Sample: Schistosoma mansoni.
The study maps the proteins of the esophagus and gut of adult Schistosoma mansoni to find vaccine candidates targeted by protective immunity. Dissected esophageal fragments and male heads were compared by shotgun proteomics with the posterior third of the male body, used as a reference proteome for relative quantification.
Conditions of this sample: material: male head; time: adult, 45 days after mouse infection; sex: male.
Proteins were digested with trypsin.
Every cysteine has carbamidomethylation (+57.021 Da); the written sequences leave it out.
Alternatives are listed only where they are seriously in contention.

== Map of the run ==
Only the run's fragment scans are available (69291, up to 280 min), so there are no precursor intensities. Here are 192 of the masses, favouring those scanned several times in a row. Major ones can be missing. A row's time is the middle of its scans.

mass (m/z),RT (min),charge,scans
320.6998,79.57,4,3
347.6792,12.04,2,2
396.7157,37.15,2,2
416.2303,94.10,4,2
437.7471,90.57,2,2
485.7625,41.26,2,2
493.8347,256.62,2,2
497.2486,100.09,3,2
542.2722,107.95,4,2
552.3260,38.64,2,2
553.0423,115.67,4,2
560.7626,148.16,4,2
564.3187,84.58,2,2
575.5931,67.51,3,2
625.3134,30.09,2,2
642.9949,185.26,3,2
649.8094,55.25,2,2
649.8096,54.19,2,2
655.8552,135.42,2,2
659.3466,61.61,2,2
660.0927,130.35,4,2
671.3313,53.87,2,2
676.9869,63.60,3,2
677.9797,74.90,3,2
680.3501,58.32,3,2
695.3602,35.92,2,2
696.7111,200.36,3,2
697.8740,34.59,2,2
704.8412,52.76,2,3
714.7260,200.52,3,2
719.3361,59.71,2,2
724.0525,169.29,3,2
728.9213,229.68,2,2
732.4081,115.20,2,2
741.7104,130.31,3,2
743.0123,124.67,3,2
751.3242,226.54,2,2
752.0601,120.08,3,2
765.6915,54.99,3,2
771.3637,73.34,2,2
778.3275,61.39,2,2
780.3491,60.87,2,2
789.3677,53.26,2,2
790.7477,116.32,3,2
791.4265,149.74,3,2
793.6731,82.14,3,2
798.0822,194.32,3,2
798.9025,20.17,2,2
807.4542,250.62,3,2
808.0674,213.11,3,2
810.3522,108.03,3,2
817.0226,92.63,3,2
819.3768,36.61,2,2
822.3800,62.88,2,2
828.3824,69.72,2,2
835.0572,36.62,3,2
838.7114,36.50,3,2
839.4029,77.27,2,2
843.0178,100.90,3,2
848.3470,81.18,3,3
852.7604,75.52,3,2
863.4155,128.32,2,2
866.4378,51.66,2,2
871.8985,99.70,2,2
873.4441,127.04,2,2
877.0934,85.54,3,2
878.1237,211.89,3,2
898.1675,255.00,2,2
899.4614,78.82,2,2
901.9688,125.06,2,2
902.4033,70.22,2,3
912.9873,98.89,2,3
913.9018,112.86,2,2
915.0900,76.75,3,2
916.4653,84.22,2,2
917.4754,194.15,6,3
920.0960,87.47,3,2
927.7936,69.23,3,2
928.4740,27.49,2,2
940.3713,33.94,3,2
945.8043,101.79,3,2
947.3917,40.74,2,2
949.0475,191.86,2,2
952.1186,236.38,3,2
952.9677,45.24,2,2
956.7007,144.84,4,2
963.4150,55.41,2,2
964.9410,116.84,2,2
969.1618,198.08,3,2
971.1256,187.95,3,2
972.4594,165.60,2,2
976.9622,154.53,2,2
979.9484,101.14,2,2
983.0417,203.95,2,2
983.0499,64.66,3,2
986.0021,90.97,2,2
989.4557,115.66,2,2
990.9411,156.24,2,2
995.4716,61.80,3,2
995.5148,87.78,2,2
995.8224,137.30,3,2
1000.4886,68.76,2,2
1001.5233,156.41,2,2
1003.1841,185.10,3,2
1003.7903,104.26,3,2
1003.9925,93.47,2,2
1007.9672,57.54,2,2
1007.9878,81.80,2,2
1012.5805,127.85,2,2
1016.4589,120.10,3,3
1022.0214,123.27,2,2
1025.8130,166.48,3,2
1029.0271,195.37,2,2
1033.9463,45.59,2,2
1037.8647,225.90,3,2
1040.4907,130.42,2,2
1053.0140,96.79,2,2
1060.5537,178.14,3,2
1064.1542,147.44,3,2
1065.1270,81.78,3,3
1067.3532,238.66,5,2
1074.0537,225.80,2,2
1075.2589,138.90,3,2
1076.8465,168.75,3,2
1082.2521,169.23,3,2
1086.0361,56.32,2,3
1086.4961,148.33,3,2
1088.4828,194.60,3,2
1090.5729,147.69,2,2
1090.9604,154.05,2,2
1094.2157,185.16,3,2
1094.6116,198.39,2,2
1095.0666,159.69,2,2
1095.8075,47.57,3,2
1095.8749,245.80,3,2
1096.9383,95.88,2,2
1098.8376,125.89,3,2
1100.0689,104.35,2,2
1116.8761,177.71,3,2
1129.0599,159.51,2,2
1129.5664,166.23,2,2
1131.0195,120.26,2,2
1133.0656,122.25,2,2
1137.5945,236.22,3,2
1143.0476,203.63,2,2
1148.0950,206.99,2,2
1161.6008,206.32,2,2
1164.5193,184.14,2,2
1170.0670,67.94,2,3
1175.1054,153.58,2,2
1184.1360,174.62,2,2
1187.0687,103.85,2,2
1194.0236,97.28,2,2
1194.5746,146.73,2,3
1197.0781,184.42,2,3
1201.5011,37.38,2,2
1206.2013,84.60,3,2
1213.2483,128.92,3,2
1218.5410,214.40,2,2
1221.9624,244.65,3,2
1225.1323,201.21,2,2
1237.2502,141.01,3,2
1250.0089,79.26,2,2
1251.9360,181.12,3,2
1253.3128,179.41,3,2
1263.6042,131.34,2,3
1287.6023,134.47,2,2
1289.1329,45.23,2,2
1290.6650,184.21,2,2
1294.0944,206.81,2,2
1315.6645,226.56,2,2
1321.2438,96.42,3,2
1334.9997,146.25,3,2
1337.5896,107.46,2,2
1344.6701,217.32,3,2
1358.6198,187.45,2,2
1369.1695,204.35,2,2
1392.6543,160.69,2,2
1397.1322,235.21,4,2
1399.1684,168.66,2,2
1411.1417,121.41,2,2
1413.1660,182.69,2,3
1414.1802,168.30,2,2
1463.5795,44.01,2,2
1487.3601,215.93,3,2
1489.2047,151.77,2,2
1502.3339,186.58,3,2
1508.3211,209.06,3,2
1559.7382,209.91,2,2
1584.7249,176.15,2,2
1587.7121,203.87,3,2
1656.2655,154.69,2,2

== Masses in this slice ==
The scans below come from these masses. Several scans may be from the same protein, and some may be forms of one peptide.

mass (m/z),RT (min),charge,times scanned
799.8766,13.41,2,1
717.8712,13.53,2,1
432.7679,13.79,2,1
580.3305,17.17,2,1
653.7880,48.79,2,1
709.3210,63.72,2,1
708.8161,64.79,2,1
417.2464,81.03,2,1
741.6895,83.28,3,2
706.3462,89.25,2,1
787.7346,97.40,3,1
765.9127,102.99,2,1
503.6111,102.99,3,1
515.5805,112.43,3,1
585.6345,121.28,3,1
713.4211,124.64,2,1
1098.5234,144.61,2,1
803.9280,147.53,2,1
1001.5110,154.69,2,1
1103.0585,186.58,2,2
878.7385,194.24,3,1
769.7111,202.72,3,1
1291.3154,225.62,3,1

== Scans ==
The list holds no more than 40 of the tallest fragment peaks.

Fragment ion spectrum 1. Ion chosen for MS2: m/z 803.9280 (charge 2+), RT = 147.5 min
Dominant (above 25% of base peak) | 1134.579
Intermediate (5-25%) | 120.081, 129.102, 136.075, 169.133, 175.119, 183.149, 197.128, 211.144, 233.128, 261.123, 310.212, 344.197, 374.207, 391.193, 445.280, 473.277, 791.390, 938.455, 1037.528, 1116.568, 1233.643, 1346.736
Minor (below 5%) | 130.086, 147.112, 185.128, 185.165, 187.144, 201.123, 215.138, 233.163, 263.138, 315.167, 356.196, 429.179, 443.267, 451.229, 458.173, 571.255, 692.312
Fragment matches:
| m/z | ion |
|---|---|
| 120.081 | imm F |
| 136.075 | imm Y |
| 169.133 | internal-VP-CO |
| 175.119 | y1 |
| 183.149 | internal-PL-CO |
| 197.128 | internal-VP |
| 211.144 | internal-PL |
| 233.128 | a2 |
| 261.123 | b2 |
| 310.212 | internal-PLV |
| 344.197 | internal-PVF |
| 356.196 | b3-H2O |
| 374.207 | b3 |
| 391.193 | y3 |
| 443.267 | internal-VPVF |
| 445.280 | a4 |
| 473.277 | b4 |
| 692.312 | y6 |
| 791.390 | y7 |
| 938.455 | y8 |
| 1037.528 | y9 |
| 1116.568 | y10-H2O |
| 1134.579 | y10 |
| 1233.643 | y11 |
| 1346.736 | y12 |
Rank 1: YPLVPVFVSVDSER, 99%
From: Sco1-related (A0A3Q0KE99)

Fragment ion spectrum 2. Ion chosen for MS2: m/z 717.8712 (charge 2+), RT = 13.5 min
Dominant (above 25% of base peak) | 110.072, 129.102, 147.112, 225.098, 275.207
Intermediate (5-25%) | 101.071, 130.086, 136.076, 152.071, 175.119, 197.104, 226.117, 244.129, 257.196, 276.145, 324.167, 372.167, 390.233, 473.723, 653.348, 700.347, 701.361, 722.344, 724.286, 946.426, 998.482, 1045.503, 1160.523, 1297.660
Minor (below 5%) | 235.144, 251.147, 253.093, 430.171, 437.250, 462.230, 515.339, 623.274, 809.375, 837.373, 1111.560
Fragment matches:
| m/z | ion |
|---|---|
| 101.071 | imm Q |
| 110.072 | imm H |
| 129.102 | y1-H2O |
| 130.086 | y1-NH3 |
| 147.112 | y1 |
| 197.104 | a2 |
| 225.098 | b2 |
| 244.129 | internal-DK |
| 251.147 | internal-LH |
| 253.093 | internal-HD |
| 257.196 | y2-H2O |
| 275.207 | y2 |
| 324.167 | b3 |
| 390.233 | y3 |
| 437.250 | b4 |
| 473.723 | b8^2+ |
| 946.426 | b8 |
| 998.482 | y8 |
| 1045.503 | b9 |
| 1111.560 | y9 |
| 1160.523 | b10 |
| 1297.660 | y11 |
Rank 1: HSVLHDQEVDKK, 99%
From: 2-oxoglutarate dehydrogenase complex component E1 (A0A3Q0KF78)

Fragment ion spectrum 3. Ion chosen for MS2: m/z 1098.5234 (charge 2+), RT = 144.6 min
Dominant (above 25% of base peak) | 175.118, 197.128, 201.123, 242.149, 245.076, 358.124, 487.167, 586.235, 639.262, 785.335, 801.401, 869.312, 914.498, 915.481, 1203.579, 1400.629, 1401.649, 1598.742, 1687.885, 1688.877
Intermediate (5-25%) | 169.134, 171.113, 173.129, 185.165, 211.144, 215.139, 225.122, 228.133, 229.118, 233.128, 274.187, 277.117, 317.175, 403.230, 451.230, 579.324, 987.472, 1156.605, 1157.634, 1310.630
Fragment matches:
| m/z | ion |
|---|---|
| 175.118 | y1 |
| 225.122 | b2-NH3 |
| 242.149 | b2 |
| 1598.742 | y15 |
Rank 1: LQIENPGLDFSSADISGNYR, 60%
From: Nuclear movement protein related (G4VTR7), if the peptide is right

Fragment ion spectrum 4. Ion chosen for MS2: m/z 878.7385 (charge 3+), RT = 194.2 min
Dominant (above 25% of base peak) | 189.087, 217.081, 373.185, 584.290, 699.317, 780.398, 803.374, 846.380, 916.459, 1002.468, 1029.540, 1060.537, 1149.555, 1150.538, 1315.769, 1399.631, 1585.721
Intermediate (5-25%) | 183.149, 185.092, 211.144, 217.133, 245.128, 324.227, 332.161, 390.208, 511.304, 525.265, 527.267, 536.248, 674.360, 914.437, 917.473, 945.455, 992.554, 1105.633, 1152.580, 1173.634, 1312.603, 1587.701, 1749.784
Fragment matches:
| m/z | ion |
|---|---|
| 183.149 | internal-LP-CO |
| 185.092 | internal-PS |
| 189.087 | a2 |
| 211.144 | internal-LP |
| 217.081 | b2 |
| 245.128 | y2-NH3 |
| 332.161 | internal-SPF |
| 373.185 | y4-NH3 |
| 390.208 | y4 |
| 527.267 | y5 |
| 536.248 | internal-PFQY |
| 584.290 | y6 |
| 699.317 | y7 |
| 846.380 | y8 |
| 945.455 | y9 |
| 1002.468 | y10 |
| 1149.555 | y11 |
| 1312.603 | y12 |
| 1399.631 | y13 |
| 1585.721 | y14 |
Rank 1: SELPSPFQYWSYFGVFDGHAGSR, 99%
From: PPM-type phosphatase domain-containing protein (G4V8G2)

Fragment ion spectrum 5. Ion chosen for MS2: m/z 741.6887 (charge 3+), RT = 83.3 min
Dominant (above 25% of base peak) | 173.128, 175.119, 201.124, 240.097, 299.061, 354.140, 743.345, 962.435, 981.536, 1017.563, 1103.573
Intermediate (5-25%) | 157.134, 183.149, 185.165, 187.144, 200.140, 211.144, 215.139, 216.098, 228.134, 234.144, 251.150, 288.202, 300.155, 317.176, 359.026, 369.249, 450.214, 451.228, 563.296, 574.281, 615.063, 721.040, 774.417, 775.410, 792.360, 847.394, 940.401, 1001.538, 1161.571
Fragment matches:
| m/z | ion |
|---|---|
| 175.119 | y1 |
| 240.097 | b2-NH3 |
| 354.140 | b3-NH3 |
| 774.417 | y6 |
| 940.401 | b8-H2O |
| 1001.538 | y8 |
Rank 1: QQNLTEEDYTNINEIKDR, 60%
From: Tumor necrosis factor induced protein, putative (A0A3Q0KKT8), if the peptide is right

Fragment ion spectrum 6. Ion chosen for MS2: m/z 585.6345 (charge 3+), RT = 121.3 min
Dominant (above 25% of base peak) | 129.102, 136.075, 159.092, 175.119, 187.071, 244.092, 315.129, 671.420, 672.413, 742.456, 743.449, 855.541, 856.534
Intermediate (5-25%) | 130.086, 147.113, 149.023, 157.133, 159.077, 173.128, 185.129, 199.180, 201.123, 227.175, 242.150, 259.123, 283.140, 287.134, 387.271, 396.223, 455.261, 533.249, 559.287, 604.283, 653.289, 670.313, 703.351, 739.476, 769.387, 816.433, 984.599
Fragment matches:
| m/z | ion |
|---|---|
| 129.102 | y1-H2O |
| 130.086 | y1-NH3 |
| 136.075 | imm Y |
| 147.113 | y1 |
| 159.092 | imm W |
| 559.287 | b5 |
| 653.289 | y5-NH3 |
| 670.313 | y5 |
| 769.387 | y6 |
Rank 1: YPNAIIQWVQEEHK, 90%
From: 2-oxoglutarate dehydrogenase complex component E1 (A0A3Q0KF78)

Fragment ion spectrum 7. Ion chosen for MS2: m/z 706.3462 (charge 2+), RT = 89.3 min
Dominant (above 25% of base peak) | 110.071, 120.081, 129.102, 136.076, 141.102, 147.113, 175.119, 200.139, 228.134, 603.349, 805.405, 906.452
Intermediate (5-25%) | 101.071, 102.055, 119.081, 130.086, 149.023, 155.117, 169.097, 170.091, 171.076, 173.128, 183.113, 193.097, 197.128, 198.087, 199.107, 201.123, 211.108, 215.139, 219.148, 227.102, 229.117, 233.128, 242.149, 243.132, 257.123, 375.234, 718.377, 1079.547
Fragment matches:
| m/z | ion |
|---|---|
| 102.055 | imm E |
| 120.081 | imm F |
| 175.119 | y1 |
| 375.234 | y3 |
Rank 1: FWRTMGEEISR, 60%
From: WD_REPEATS_REGION domain-containing protein (A0A3Q0KQ47), if the peptide is right

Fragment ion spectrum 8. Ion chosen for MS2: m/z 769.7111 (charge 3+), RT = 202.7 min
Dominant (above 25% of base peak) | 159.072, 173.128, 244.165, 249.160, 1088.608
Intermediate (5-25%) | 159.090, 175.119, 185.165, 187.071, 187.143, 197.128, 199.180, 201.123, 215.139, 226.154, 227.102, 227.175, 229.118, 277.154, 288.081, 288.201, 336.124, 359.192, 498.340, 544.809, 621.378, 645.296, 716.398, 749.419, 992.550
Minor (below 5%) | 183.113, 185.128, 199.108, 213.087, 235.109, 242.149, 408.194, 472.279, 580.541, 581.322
Fragment matches:
| m/z | ion |
|---|---|
| 187.071 | b2 |
| 226.154 | y2-H2O |
| 244.165 | y2 |
| 288.081 | internal-DGD |
| 359.192 | y3 |
| 408.194 | internal-IMY |
| 472.279 | y4 |
| 544.809 | y9-NH3^2+ |
| 992.550 | y8 |
| 1088.608 | y9-NH3 |
Rank 1: DADGDYIVDHTIIMYLLDPK, 90%
From: Sco1-related (A0A3Q0KE99)

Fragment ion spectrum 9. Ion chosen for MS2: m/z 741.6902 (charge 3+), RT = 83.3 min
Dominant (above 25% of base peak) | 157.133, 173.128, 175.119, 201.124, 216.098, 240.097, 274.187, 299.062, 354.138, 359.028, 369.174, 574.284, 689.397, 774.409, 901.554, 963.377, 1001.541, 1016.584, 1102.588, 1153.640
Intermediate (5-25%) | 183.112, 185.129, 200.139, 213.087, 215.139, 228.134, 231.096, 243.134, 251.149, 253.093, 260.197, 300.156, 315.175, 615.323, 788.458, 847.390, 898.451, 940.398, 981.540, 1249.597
Fragment matches:
| m/z | ion |
|---|---|
| 175.119 | y1 |
| 240.097 | b2-NH3 |
| 354.138 | b3-NH3 |
| 774.409 | y6 |
| 940.398 | b8-H2O |
| 1001.541 | y8 |
| 1102.588 | y9 |
Rank 1: QQNLTEEDYTNINEIKDR, 60%
From: Tumor necrosis factor induced protein, putative (A0A3Q0KKT8), if the peptide is right

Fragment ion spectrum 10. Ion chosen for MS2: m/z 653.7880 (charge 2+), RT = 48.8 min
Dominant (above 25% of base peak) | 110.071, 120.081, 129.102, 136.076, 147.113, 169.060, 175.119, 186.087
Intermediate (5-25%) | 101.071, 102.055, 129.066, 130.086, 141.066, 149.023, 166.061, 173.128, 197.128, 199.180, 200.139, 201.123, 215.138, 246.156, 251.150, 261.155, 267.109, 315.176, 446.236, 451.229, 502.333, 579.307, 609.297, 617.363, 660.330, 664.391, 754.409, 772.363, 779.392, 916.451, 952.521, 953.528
Fragment matches:
| m/z | ion |
|---|---|
| 101.071 | imm Q |
| 120.081 | imm F |
| 129.102 | y1-H2O |
| 130.086 | y1-NH3 |
| 136.076 | imm Y |
| 147.113 | y1 |
| 169.060 | b2-NH3 |
| 186.087 | b2 |
| 261.155 | y2 |
| 446.236 | y4 |
| 609.297 | y5 |
| 772.363 | y6 |
Rank 1: GQFSDYYGQNK, 99%
From: Sco1-related (A0A3Q0KE99)

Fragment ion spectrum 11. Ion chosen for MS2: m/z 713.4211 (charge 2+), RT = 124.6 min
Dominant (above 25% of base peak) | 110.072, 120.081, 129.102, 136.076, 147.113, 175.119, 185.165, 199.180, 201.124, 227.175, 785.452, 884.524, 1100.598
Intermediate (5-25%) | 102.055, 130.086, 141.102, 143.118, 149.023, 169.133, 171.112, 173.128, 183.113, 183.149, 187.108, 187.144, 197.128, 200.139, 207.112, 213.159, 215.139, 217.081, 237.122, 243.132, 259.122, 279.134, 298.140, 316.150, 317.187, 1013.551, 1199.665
Fragment matches:
| m/z | ion |
|---|---|
| 102.055 | imm E |
| 175.119 | y1 |
| 199.180 | a2 |
| 227.175 | b2 |
| 298.140 | internal-VSE-H2O |
| 316.150 | internal-VSE |
| 785.452 | y7 |
| 884.524 | y8 |
| 1013.551 | y9 |
| 1100.598 | y10 |
| 1199.665 | y11 |
Rank 1: ILVSEVPSLAIER, 99%
From: Putative dna-directed RNA polymerase I (G4VD46)

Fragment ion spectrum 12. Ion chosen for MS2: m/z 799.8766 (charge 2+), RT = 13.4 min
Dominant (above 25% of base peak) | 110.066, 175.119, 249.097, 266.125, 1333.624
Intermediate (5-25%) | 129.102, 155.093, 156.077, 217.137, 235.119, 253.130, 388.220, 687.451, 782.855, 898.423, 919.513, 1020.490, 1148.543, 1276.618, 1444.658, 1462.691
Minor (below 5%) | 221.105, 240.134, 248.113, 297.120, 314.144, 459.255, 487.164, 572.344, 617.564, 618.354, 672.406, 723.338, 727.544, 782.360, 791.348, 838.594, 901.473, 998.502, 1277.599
Fragment matches:
| m/z | ion |
|---|---|
| 175.119 | y1 |
| 248.113 | b2-H2O |
| 249.097 | b2-NH3 |
| 266.125 | b2 |
| 314.144 | internal-QGQ |
| 618.354 | y5 |
| 791.348 | precursor-NH3^2+ |
| 1020.490 | y8 |
| 1148.543 | y9 |
| 1276.618 | y10 |
| 1333.624 | y11 |
| 1444.658 | y12-NH3 |
Rank 1: HQGQQNCQTQTIR, 99%
From: DnaJ homolog subfamily B member 9 (G4VEK3)

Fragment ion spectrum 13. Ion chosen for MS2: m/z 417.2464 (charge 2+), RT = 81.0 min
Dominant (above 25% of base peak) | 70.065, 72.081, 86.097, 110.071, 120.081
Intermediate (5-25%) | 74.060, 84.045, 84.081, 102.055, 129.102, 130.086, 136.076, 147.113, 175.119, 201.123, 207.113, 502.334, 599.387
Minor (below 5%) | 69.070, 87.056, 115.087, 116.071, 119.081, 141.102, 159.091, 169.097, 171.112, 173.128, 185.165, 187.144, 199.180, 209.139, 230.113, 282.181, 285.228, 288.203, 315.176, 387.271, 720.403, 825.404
Fragment matches:
| m/z | ion |
|---|---|
| 72.081 | imm V |
| 84.045 | imm E-H2O |
| 86.097 | imm L/I |
| 102.055 | imm E |
| 120.081 | imm F |
| 171.112 | b2 |
| 175.119 | y1 |
| 387.271 | y3 |
| 720.403 | y6 |
Rank 1: LGFEIVR, 45%
From: Carnosine N-methyltransferase (A0A3Q0KR55), if the peptide is right

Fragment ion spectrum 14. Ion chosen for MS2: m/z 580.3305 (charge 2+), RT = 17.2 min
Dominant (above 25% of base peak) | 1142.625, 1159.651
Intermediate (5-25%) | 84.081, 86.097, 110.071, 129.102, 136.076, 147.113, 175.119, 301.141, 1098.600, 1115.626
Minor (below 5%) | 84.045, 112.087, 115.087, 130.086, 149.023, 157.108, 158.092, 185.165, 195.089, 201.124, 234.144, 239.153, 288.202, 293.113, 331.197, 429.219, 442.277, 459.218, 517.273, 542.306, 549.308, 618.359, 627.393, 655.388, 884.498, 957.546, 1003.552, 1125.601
Fragment matches:
| m/z | ion |
|---|---|
| 84.045 | imm Q-NH3 |
| 86.097 | imm L/I |
| 112.087 | imm R-NH3 |
| 157.108 | y1-H2O |
| 158.092 | y1-NH3 |
| 175.119 | y1 |
| 429.219 | b4 |
| 542.306 | b5 |
| 618.359 | y5 |
| 627.393 | a6 |
| 655.388 | b6 |
| 884.498 | b8 |
| 1003.552 | y9 |
| 1159.651 | precursor |
Rank 1: RGNTIITQTR, 99%
From: DnaJ homolog subfamily B member 9 (G4VEK3)

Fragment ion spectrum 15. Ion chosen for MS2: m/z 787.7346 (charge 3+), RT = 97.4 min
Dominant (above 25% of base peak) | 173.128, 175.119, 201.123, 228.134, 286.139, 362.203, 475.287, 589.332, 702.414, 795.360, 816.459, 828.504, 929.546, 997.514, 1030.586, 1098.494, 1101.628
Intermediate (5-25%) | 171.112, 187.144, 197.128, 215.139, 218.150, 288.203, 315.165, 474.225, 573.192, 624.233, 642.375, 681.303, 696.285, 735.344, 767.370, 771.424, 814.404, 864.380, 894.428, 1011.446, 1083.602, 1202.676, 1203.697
Fragment matches:
| m/z | ion |
|---|---|
| 173.128 | a2 |
| 201.123 | b2 |
| 218.150 | y2 |
| 315.165 | b3 |
| 771.424 | y7 |
| 997.514 | y9 |
Rank 1: VTNSLILHANADDPESVMHVAK, 60%
From: 2-oxoglutarate dehydrogenase complex component E1 (A0A3Q0KF78), if the peptide is right

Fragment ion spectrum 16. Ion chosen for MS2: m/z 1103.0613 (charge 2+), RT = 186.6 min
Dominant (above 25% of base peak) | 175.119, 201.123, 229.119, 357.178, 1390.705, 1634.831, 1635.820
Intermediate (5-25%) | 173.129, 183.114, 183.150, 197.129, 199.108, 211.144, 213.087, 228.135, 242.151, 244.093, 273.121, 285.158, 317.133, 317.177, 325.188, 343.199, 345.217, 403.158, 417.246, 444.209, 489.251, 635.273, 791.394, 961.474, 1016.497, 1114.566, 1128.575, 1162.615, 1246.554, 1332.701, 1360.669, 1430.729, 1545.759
Fragment matches:
| m/z | ion |
|---|---|
| 175.119 | y1 |
| 201.123 | a2 |
| 229.119 | b2 |
| 325.188 | internal-QLT-H2O |
| 343.199 | internal-QLT |
| 357.178 | b3 |
| 417.246 | y3 |
| 1390.705 | y11 |
| 1634.831 | y13 |
Rank 1: VEQLTPFPYDLIQ[Deamidated]QDLER, 35%; else VEQLTPFPYDLIQQ[Deamidated]DLER, 35%
Localization is not certain.
From: 2-oxoglutarate dehydrogenase complex component E1 (A0A3Q0KF78), if the peptide is right

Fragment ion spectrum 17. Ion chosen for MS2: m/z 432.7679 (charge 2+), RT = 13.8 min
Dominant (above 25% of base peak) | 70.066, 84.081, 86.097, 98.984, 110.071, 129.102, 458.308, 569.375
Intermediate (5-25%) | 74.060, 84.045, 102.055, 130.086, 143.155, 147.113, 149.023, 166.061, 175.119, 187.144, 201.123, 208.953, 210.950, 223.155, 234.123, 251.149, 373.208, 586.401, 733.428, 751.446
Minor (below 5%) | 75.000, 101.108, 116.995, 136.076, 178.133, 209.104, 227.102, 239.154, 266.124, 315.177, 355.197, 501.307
Fragment matches:
| m/z | ion |
|---|---|
| 70.066 | imm P |
| 84.045 | imm E-H2O |
| 84.081 | imm K-NH3 |
| 86.097 | imm L/I |
| 101.108 | imm K |
| 102.055 | imm E |
| 110.071 | imm H |
| 129.102 | y1-H2O |
| 130.086 | y1-NH3 |
| 147.113 | y1 |
| 223.155 | a2 |
| 251.149 | b2 |
| 355.197 | y3-H2O |
| 373.208 | y3 |
| 501.307 | y4 |
| 733.428 | y6-H2O |
| 751.446 | y6 |
Rank 1: LHIKPEK, 90%; else LHLKPEK, 5%
The I/L forms fit the peaks equally well.
From: Tumor necrosis factor induced protein, putative (A0A3Q0KKT8)

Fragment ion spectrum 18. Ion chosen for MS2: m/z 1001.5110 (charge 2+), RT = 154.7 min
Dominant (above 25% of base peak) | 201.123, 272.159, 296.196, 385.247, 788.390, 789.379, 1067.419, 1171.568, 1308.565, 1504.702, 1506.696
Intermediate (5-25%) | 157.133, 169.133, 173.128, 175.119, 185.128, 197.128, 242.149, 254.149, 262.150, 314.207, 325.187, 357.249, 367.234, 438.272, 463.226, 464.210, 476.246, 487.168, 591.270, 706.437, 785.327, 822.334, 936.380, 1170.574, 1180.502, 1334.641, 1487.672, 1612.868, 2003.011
Fragment matches:
| m/z | ion |
|---|---|
| 157.133 | internal-LA-CO |
| 169.133 | internal-PV-CO |
| 173.128 | a2 |
| 185.128 | internal-LA |
| 197.128 | internal-PV |
| 201.123 | b2 |
| 242.149 | internal-GAI |
| 254.149 | internal-PVG |
| 272.159 | internal-SLA |
| 296.196 | b3-H2O |
| 314.207 | b3 |
| 325.187 | internal-PVGA |
| 357.249 | a4 |
| 367.234 | b4-H2O |
| 385.247 | b4 |
| 438.272 | internal-PVGAI |
| 476.246 | y5 |
| 591.270 | y6 |
| 822.334 | y8 |
| 936.380 | y9 |
| 1067.419 | y10 |
| 1180.502 | y11 |
| 1308.565 | y13 |
| 1487.672 | y15-NH3 |
| 1504.702 | y15 |
Rank 1: ISLALPVGAIMNCADNSGAK, 99%
From: Large ribosomal subunit protein uL14 (G4V5P5)

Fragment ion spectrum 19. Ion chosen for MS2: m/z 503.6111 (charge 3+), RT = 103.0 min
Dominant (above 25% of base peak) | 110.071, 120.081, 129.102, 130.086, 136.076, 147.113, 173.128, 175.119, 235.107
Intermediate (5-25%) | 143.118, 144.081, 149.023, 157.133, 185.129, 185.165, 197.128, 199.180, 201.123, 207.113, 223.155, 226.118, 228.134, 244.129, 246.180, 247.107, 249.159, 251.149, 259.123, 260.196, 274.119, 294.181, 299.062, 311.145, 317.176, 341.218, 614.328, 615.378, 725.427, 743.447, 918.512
Fragment matches:
| m/z | ion |
|---|---|
| 120.081 | imm F |
| 129.102 | y1-H2O |
| 130.086 | y1-NH3 |
| 147.113 | y1 |
| 173.128 | a2 |
| 201.123 | b2 |
| 246.180 | y2 |
| 918.512 | y8 |
Rank 1: LSFDKELDTTLVK, 90%
From: PPM-type phosphatase domain-containing protein (G4V8G2)

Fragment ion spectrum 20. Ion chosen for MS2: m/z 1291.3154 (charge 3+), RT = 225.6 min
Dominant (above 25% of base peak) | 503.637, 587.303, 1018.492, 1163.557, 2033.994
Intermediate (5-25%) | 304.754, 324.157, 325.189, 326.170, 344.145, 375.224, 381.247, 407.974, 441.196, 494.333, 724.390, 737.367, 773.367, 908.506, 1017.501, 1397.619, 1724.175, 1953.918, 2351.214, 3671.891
Fragment matches:
| m/z | ion |
|---|---|
| 324.157 | internal-PPE |
| 326.170 | internal-LDP |
| 344.145 | internal-DLD |
| 375.224 | y3 |
| 381.247 | internal-PLGI |
| 441.196 | internal-DLDP |
| 494.333 | internal-PLGIL |
| 587.303 | y5 |
| 773.367 | y7 |
| 908.506 | b9 |
| 1017.501 | y18^2+ |
| 1163.557 | y10 |
| 2033.994 | y18 |
Rank 1: IADLDPLGILSADLDDSIPPELSLSFYNLGEPDLDK picked at isotope +1, 60%
From: 2-oxoglutarate dehydrogenase complex component E1 (A0A3Q0KF78), if the peptide is right

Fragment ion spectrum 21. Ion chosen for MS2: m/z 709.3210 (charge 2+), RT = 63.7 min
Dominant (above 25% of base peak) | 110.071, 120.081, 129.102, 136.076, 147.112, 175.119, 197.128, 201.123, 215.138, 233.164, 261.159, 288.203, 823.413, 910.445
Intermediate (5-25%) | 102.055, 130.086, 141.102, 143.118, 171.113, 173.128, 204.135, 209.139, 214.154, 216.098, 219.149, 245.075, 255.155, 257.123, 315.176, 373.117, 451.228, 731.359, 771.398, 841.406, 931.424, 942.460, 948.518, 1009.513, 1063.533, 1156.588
Fragment matches:
| m/z | ion |
|---|---|
| 102.055 | imm E |
| 175.119 | y1 |
| 373.117 | b3 |
| 771.398 | y6 |
| 931.424 | y7 |
Rank 1: CPDICPEQIER picked at isotope +1, 60%
From: Sco1-related (A0A3Q0KE99), if the peptide is right

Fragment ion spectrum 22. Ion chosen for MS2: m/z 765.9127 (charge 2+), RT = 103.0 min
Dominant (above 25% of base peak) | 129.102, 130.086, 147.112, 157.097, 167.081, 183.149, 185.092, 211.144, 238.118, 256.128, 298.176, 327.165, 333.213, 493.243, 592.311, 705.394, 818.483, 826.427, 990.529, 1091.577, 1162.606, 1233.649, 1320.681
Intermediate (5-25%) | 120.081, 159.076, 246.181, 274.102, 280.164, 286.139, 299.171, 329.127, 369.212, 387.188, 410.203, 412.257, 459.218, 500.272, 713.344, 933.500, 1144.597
Fragment matches:
| m/z | ion |
|---|---|
| 129.102 | y1-H2O |
| 130.086 | y1-NH3 |
| 147.112 | y1 |
| 157.097 | internal-PS-CO |
| 159.076 | internal-SA |
| 167.081 | internal-PS-H2O |
| 183.149 | a2 |
| 185.092 | internal-PS |
| 211.144 | b2 |
| 238.118 | internal-PSA-H2O |
| 246.181 | y2 |
| 256.128 | internal-PSA |
| 274.102 | internal-TGD |
| 280.164 | b3-H2O |
| 286.139 | internal-GDL |
| 298.176 | b3 |
| 327.165 | internal-PSAA |
| 333.213 | y3 |
| 369.212 | b4 |
| 387.188 | internal-TGDL |
| 493.243 | y4 |
| 592.311 | y5 |
| 705.394 | y6 |
| 713.344 | b8 |
| 818.483 | y7 |
| 826.427 | b9 |
| 933.500 | y8 |
| 990.529 | y9 |
| 1091.577 | y10 |
| 1144.597 | y11-H2O |
| 1162.606 | y11 |
| 1233.649 | y12 |
| 1320.681 | y13 |
Rank 1: LPSAATGDLIVCSVK, 99%
From: Large ribosomal subunit protein uL14 (G4V5P5)

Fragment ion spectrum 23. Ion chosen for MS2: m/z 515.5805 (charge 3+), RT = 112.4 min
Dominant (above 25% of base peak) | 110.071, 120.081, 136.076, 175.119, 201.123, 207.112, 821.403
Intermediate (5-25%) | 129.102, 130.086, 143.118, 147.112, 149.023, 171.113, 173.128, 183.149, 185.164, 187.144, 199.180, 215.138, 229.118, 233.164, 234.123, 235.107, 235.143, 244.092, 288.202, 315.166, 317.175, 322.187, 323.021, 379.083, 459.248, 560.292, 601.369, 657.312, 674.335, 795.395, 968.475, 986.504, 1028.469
Fragment matches:
| m/z | ion |
|---|---|
| 110.071 | imm H |
| 120.081 | imm F |
| 136.076 | imm Y |
| 175.119 | y1 |
| 201.123 | internal-VE-CO |
| 207.112 | a2 |
| 229.118 | internal-VE |
| 235.107 | b2 |
| 244.092 | internal-EN |
| 322.187 | y2 |
| 459.248 | y3 |
| 560.292 | y4 |
| 657.312 | y5-NH3 |
| 674.335 | y5 |
| 821.403 | y6 |
| 968.475 | y7 |
Rank 1: AYVENFFNTHFR, 99%
From: PPM-type phosphatase domain-containing protein (G4V8G2)

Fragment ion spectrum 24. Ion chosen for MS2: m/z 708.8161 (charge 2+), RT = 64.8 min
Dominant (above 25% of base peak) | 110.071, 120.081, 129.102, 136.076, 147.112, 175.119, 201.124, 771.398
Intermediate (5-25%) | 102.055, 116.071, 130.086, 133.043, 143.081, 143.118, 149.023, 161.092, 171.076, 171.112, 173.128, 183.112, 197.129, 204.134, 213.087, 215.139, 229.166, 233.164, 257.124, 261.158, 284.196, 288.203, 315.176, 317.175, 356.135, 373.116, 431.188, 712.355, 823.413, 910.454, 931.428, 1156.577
Fragment matches:
| m/z | ion |
|---|---|
| 102.055 | imm E |
| 133.043 | a1 |
| 175.119 | y1 |
| 373.116 | b3 |
| 771.398 | y6 |
| 931.428 | y7 |
Rank 1: CPDICPEQIER, 90%
From: Sco1-related (A0A3Q0KE99)

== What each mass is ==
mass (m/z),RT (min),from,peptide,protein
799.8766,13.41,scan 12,HQGQQNCQTQTIR,DnaJ homolog subfamily B member 9 (G4VEK3)
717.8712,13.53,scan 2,HSVLHDQEVDKK,2-oxoglutarate dehydrogenase complex component E1 (A0A3Q0KF78)
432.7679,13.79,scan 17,LHIKPEK,"Tumor necrosis factor induced protein, putative (A0A3Q0KKT8)"
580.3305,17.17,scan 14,RGNTIITQTR,DnaJ homolog subfamily B member 9 (G4VEK3)
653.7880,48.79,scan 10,GQFSDYYGQNK,Sco1-related (A0A3Q0KE99)
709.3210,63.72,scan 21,CPDICPEQIER picked at isotope +1 (uncertain),"Sco1-related (A0A3Q0KE99), if the peptide is right"
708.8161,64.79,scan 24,CPDICPEQIER,Sco1-related (A0A3Q0KE99)
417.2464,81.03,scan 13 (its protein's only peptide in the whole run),LGFEIVR (only a guess),"Carnosine N-methyltransferase (A0A3Q0KR55), if the peptide is right (rests on one peptide)"
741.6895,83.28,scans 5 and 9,QQNLTEEDYTNINEIKDR (uncertain),"Tumor necrosis factor induced protein, putative (A0A3Q0KKT8), if the peptide is right"
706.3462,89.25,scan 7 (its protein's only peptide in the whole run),FWRTMGEEISR (uncertain),"WD_REPEATS_REGION domain-containing protein (A0A3Q0KQ47), if the peptide is right (rests on one peptide)"
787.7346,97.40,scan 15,VTNSLILHANADDPESVMHVAK (uncertain),"2-oxoglutarate dehydrogenase complex component E1 (A0A3Q0KF78), if the peptide is right"
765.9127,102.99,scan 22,LPSAATGDLIVCSVK,Large ribosomal subunit protein uL14 (G4V5P5)
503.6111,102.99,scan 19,LSFDKELDTTLVK,PPM-type phosphatase domain-containing protein (G4V8G2)
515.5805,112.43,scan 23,AYVENFFNTHFR,PPM-type phosphatase domain-containing protein (G4V8G2)
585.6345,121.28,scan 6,YPNAIIQWVQEEHK,2-oxoglutarate dehydrogenase complex component E1 (A0A3Q0KF78)
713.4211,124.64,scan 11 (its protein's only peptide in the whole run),ILVSEVPSLAIER,Putative dna-directed RNA polymerase I (G4VD46) (rests on one peptide)
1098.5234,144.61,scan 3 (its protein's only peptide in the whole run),LQIENPGLDFSSADISGNYR (uncertain),"Nuclear movement protein related (G4VTR7), if the peptide is right (rests on one peptide)"
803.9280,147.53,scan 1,YPLVPVFVSVDSER,Sco1-related (A0A3Q0KE99)
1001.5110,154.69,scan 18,ISLALPVGAIMNCADNSGAK,Large ribosomal subunit protein uL14 (G4V5P5)
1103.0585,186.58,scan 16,VEQLTPFPYDLIQ[Deamidated]QDLER (only a guess),"2-oxoglutarate dehydrogenase complex component E1 (A0A3Q0KF78), if the peptide is right"
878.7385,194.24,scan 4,SELPSPFQYWSYFGVFDGHAGSR,PPM-type phosphatase domain-containing protein (G4V8G2)
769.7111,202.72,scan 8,DADGDYIVDHTIIMYLLDPK,Sco1-related (A0A3Q0KE99)
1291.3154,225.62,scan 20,IADLDPLGILSADLDDSIPPELSLSFYNLGEPDLDK picked at isotope +1 (uncertain),"2-oxoglutarate dehydrogenase complex component E1 (A0A3Q0KF78), if the peptide is right"

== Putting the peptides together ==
- Scans 1, 8, 10 and 24: 4 peptides of Sco1-related (A0A3Q0KE99). These scans cover residues 100-110, 126-139 and 183-213 of its 231 residues. Scan 21 may belong here too.
- Scans 2 and 6: 2 peptides of 2-oxoglutarate dehydrogenase complex component E1 (A0A3Q0KF78). These scans cover residues 666-677 and 926-939 of its 1001 residues. Scans 15, 16 and 20 may belong here too.
- Scans 4, 19 and 23: 3 peptides of PPM-type phosphatase domain-containing protein (G4V8G2). These scans cover residues 44-66, 88-100 and 355-366 of its 380 residues.
- Scans 12 and 14: 2 peptides of DnaJ homolog subfamily B member 9 (G4VEK3). These scans cover residues 168-190 of its 192 residues.
- Scans 18 and 22: 2 peptides of Large ribosomal subunit protein uL14 (G4V5P5). These scans cover residues 16-35 and 52-66 of its 140 residues.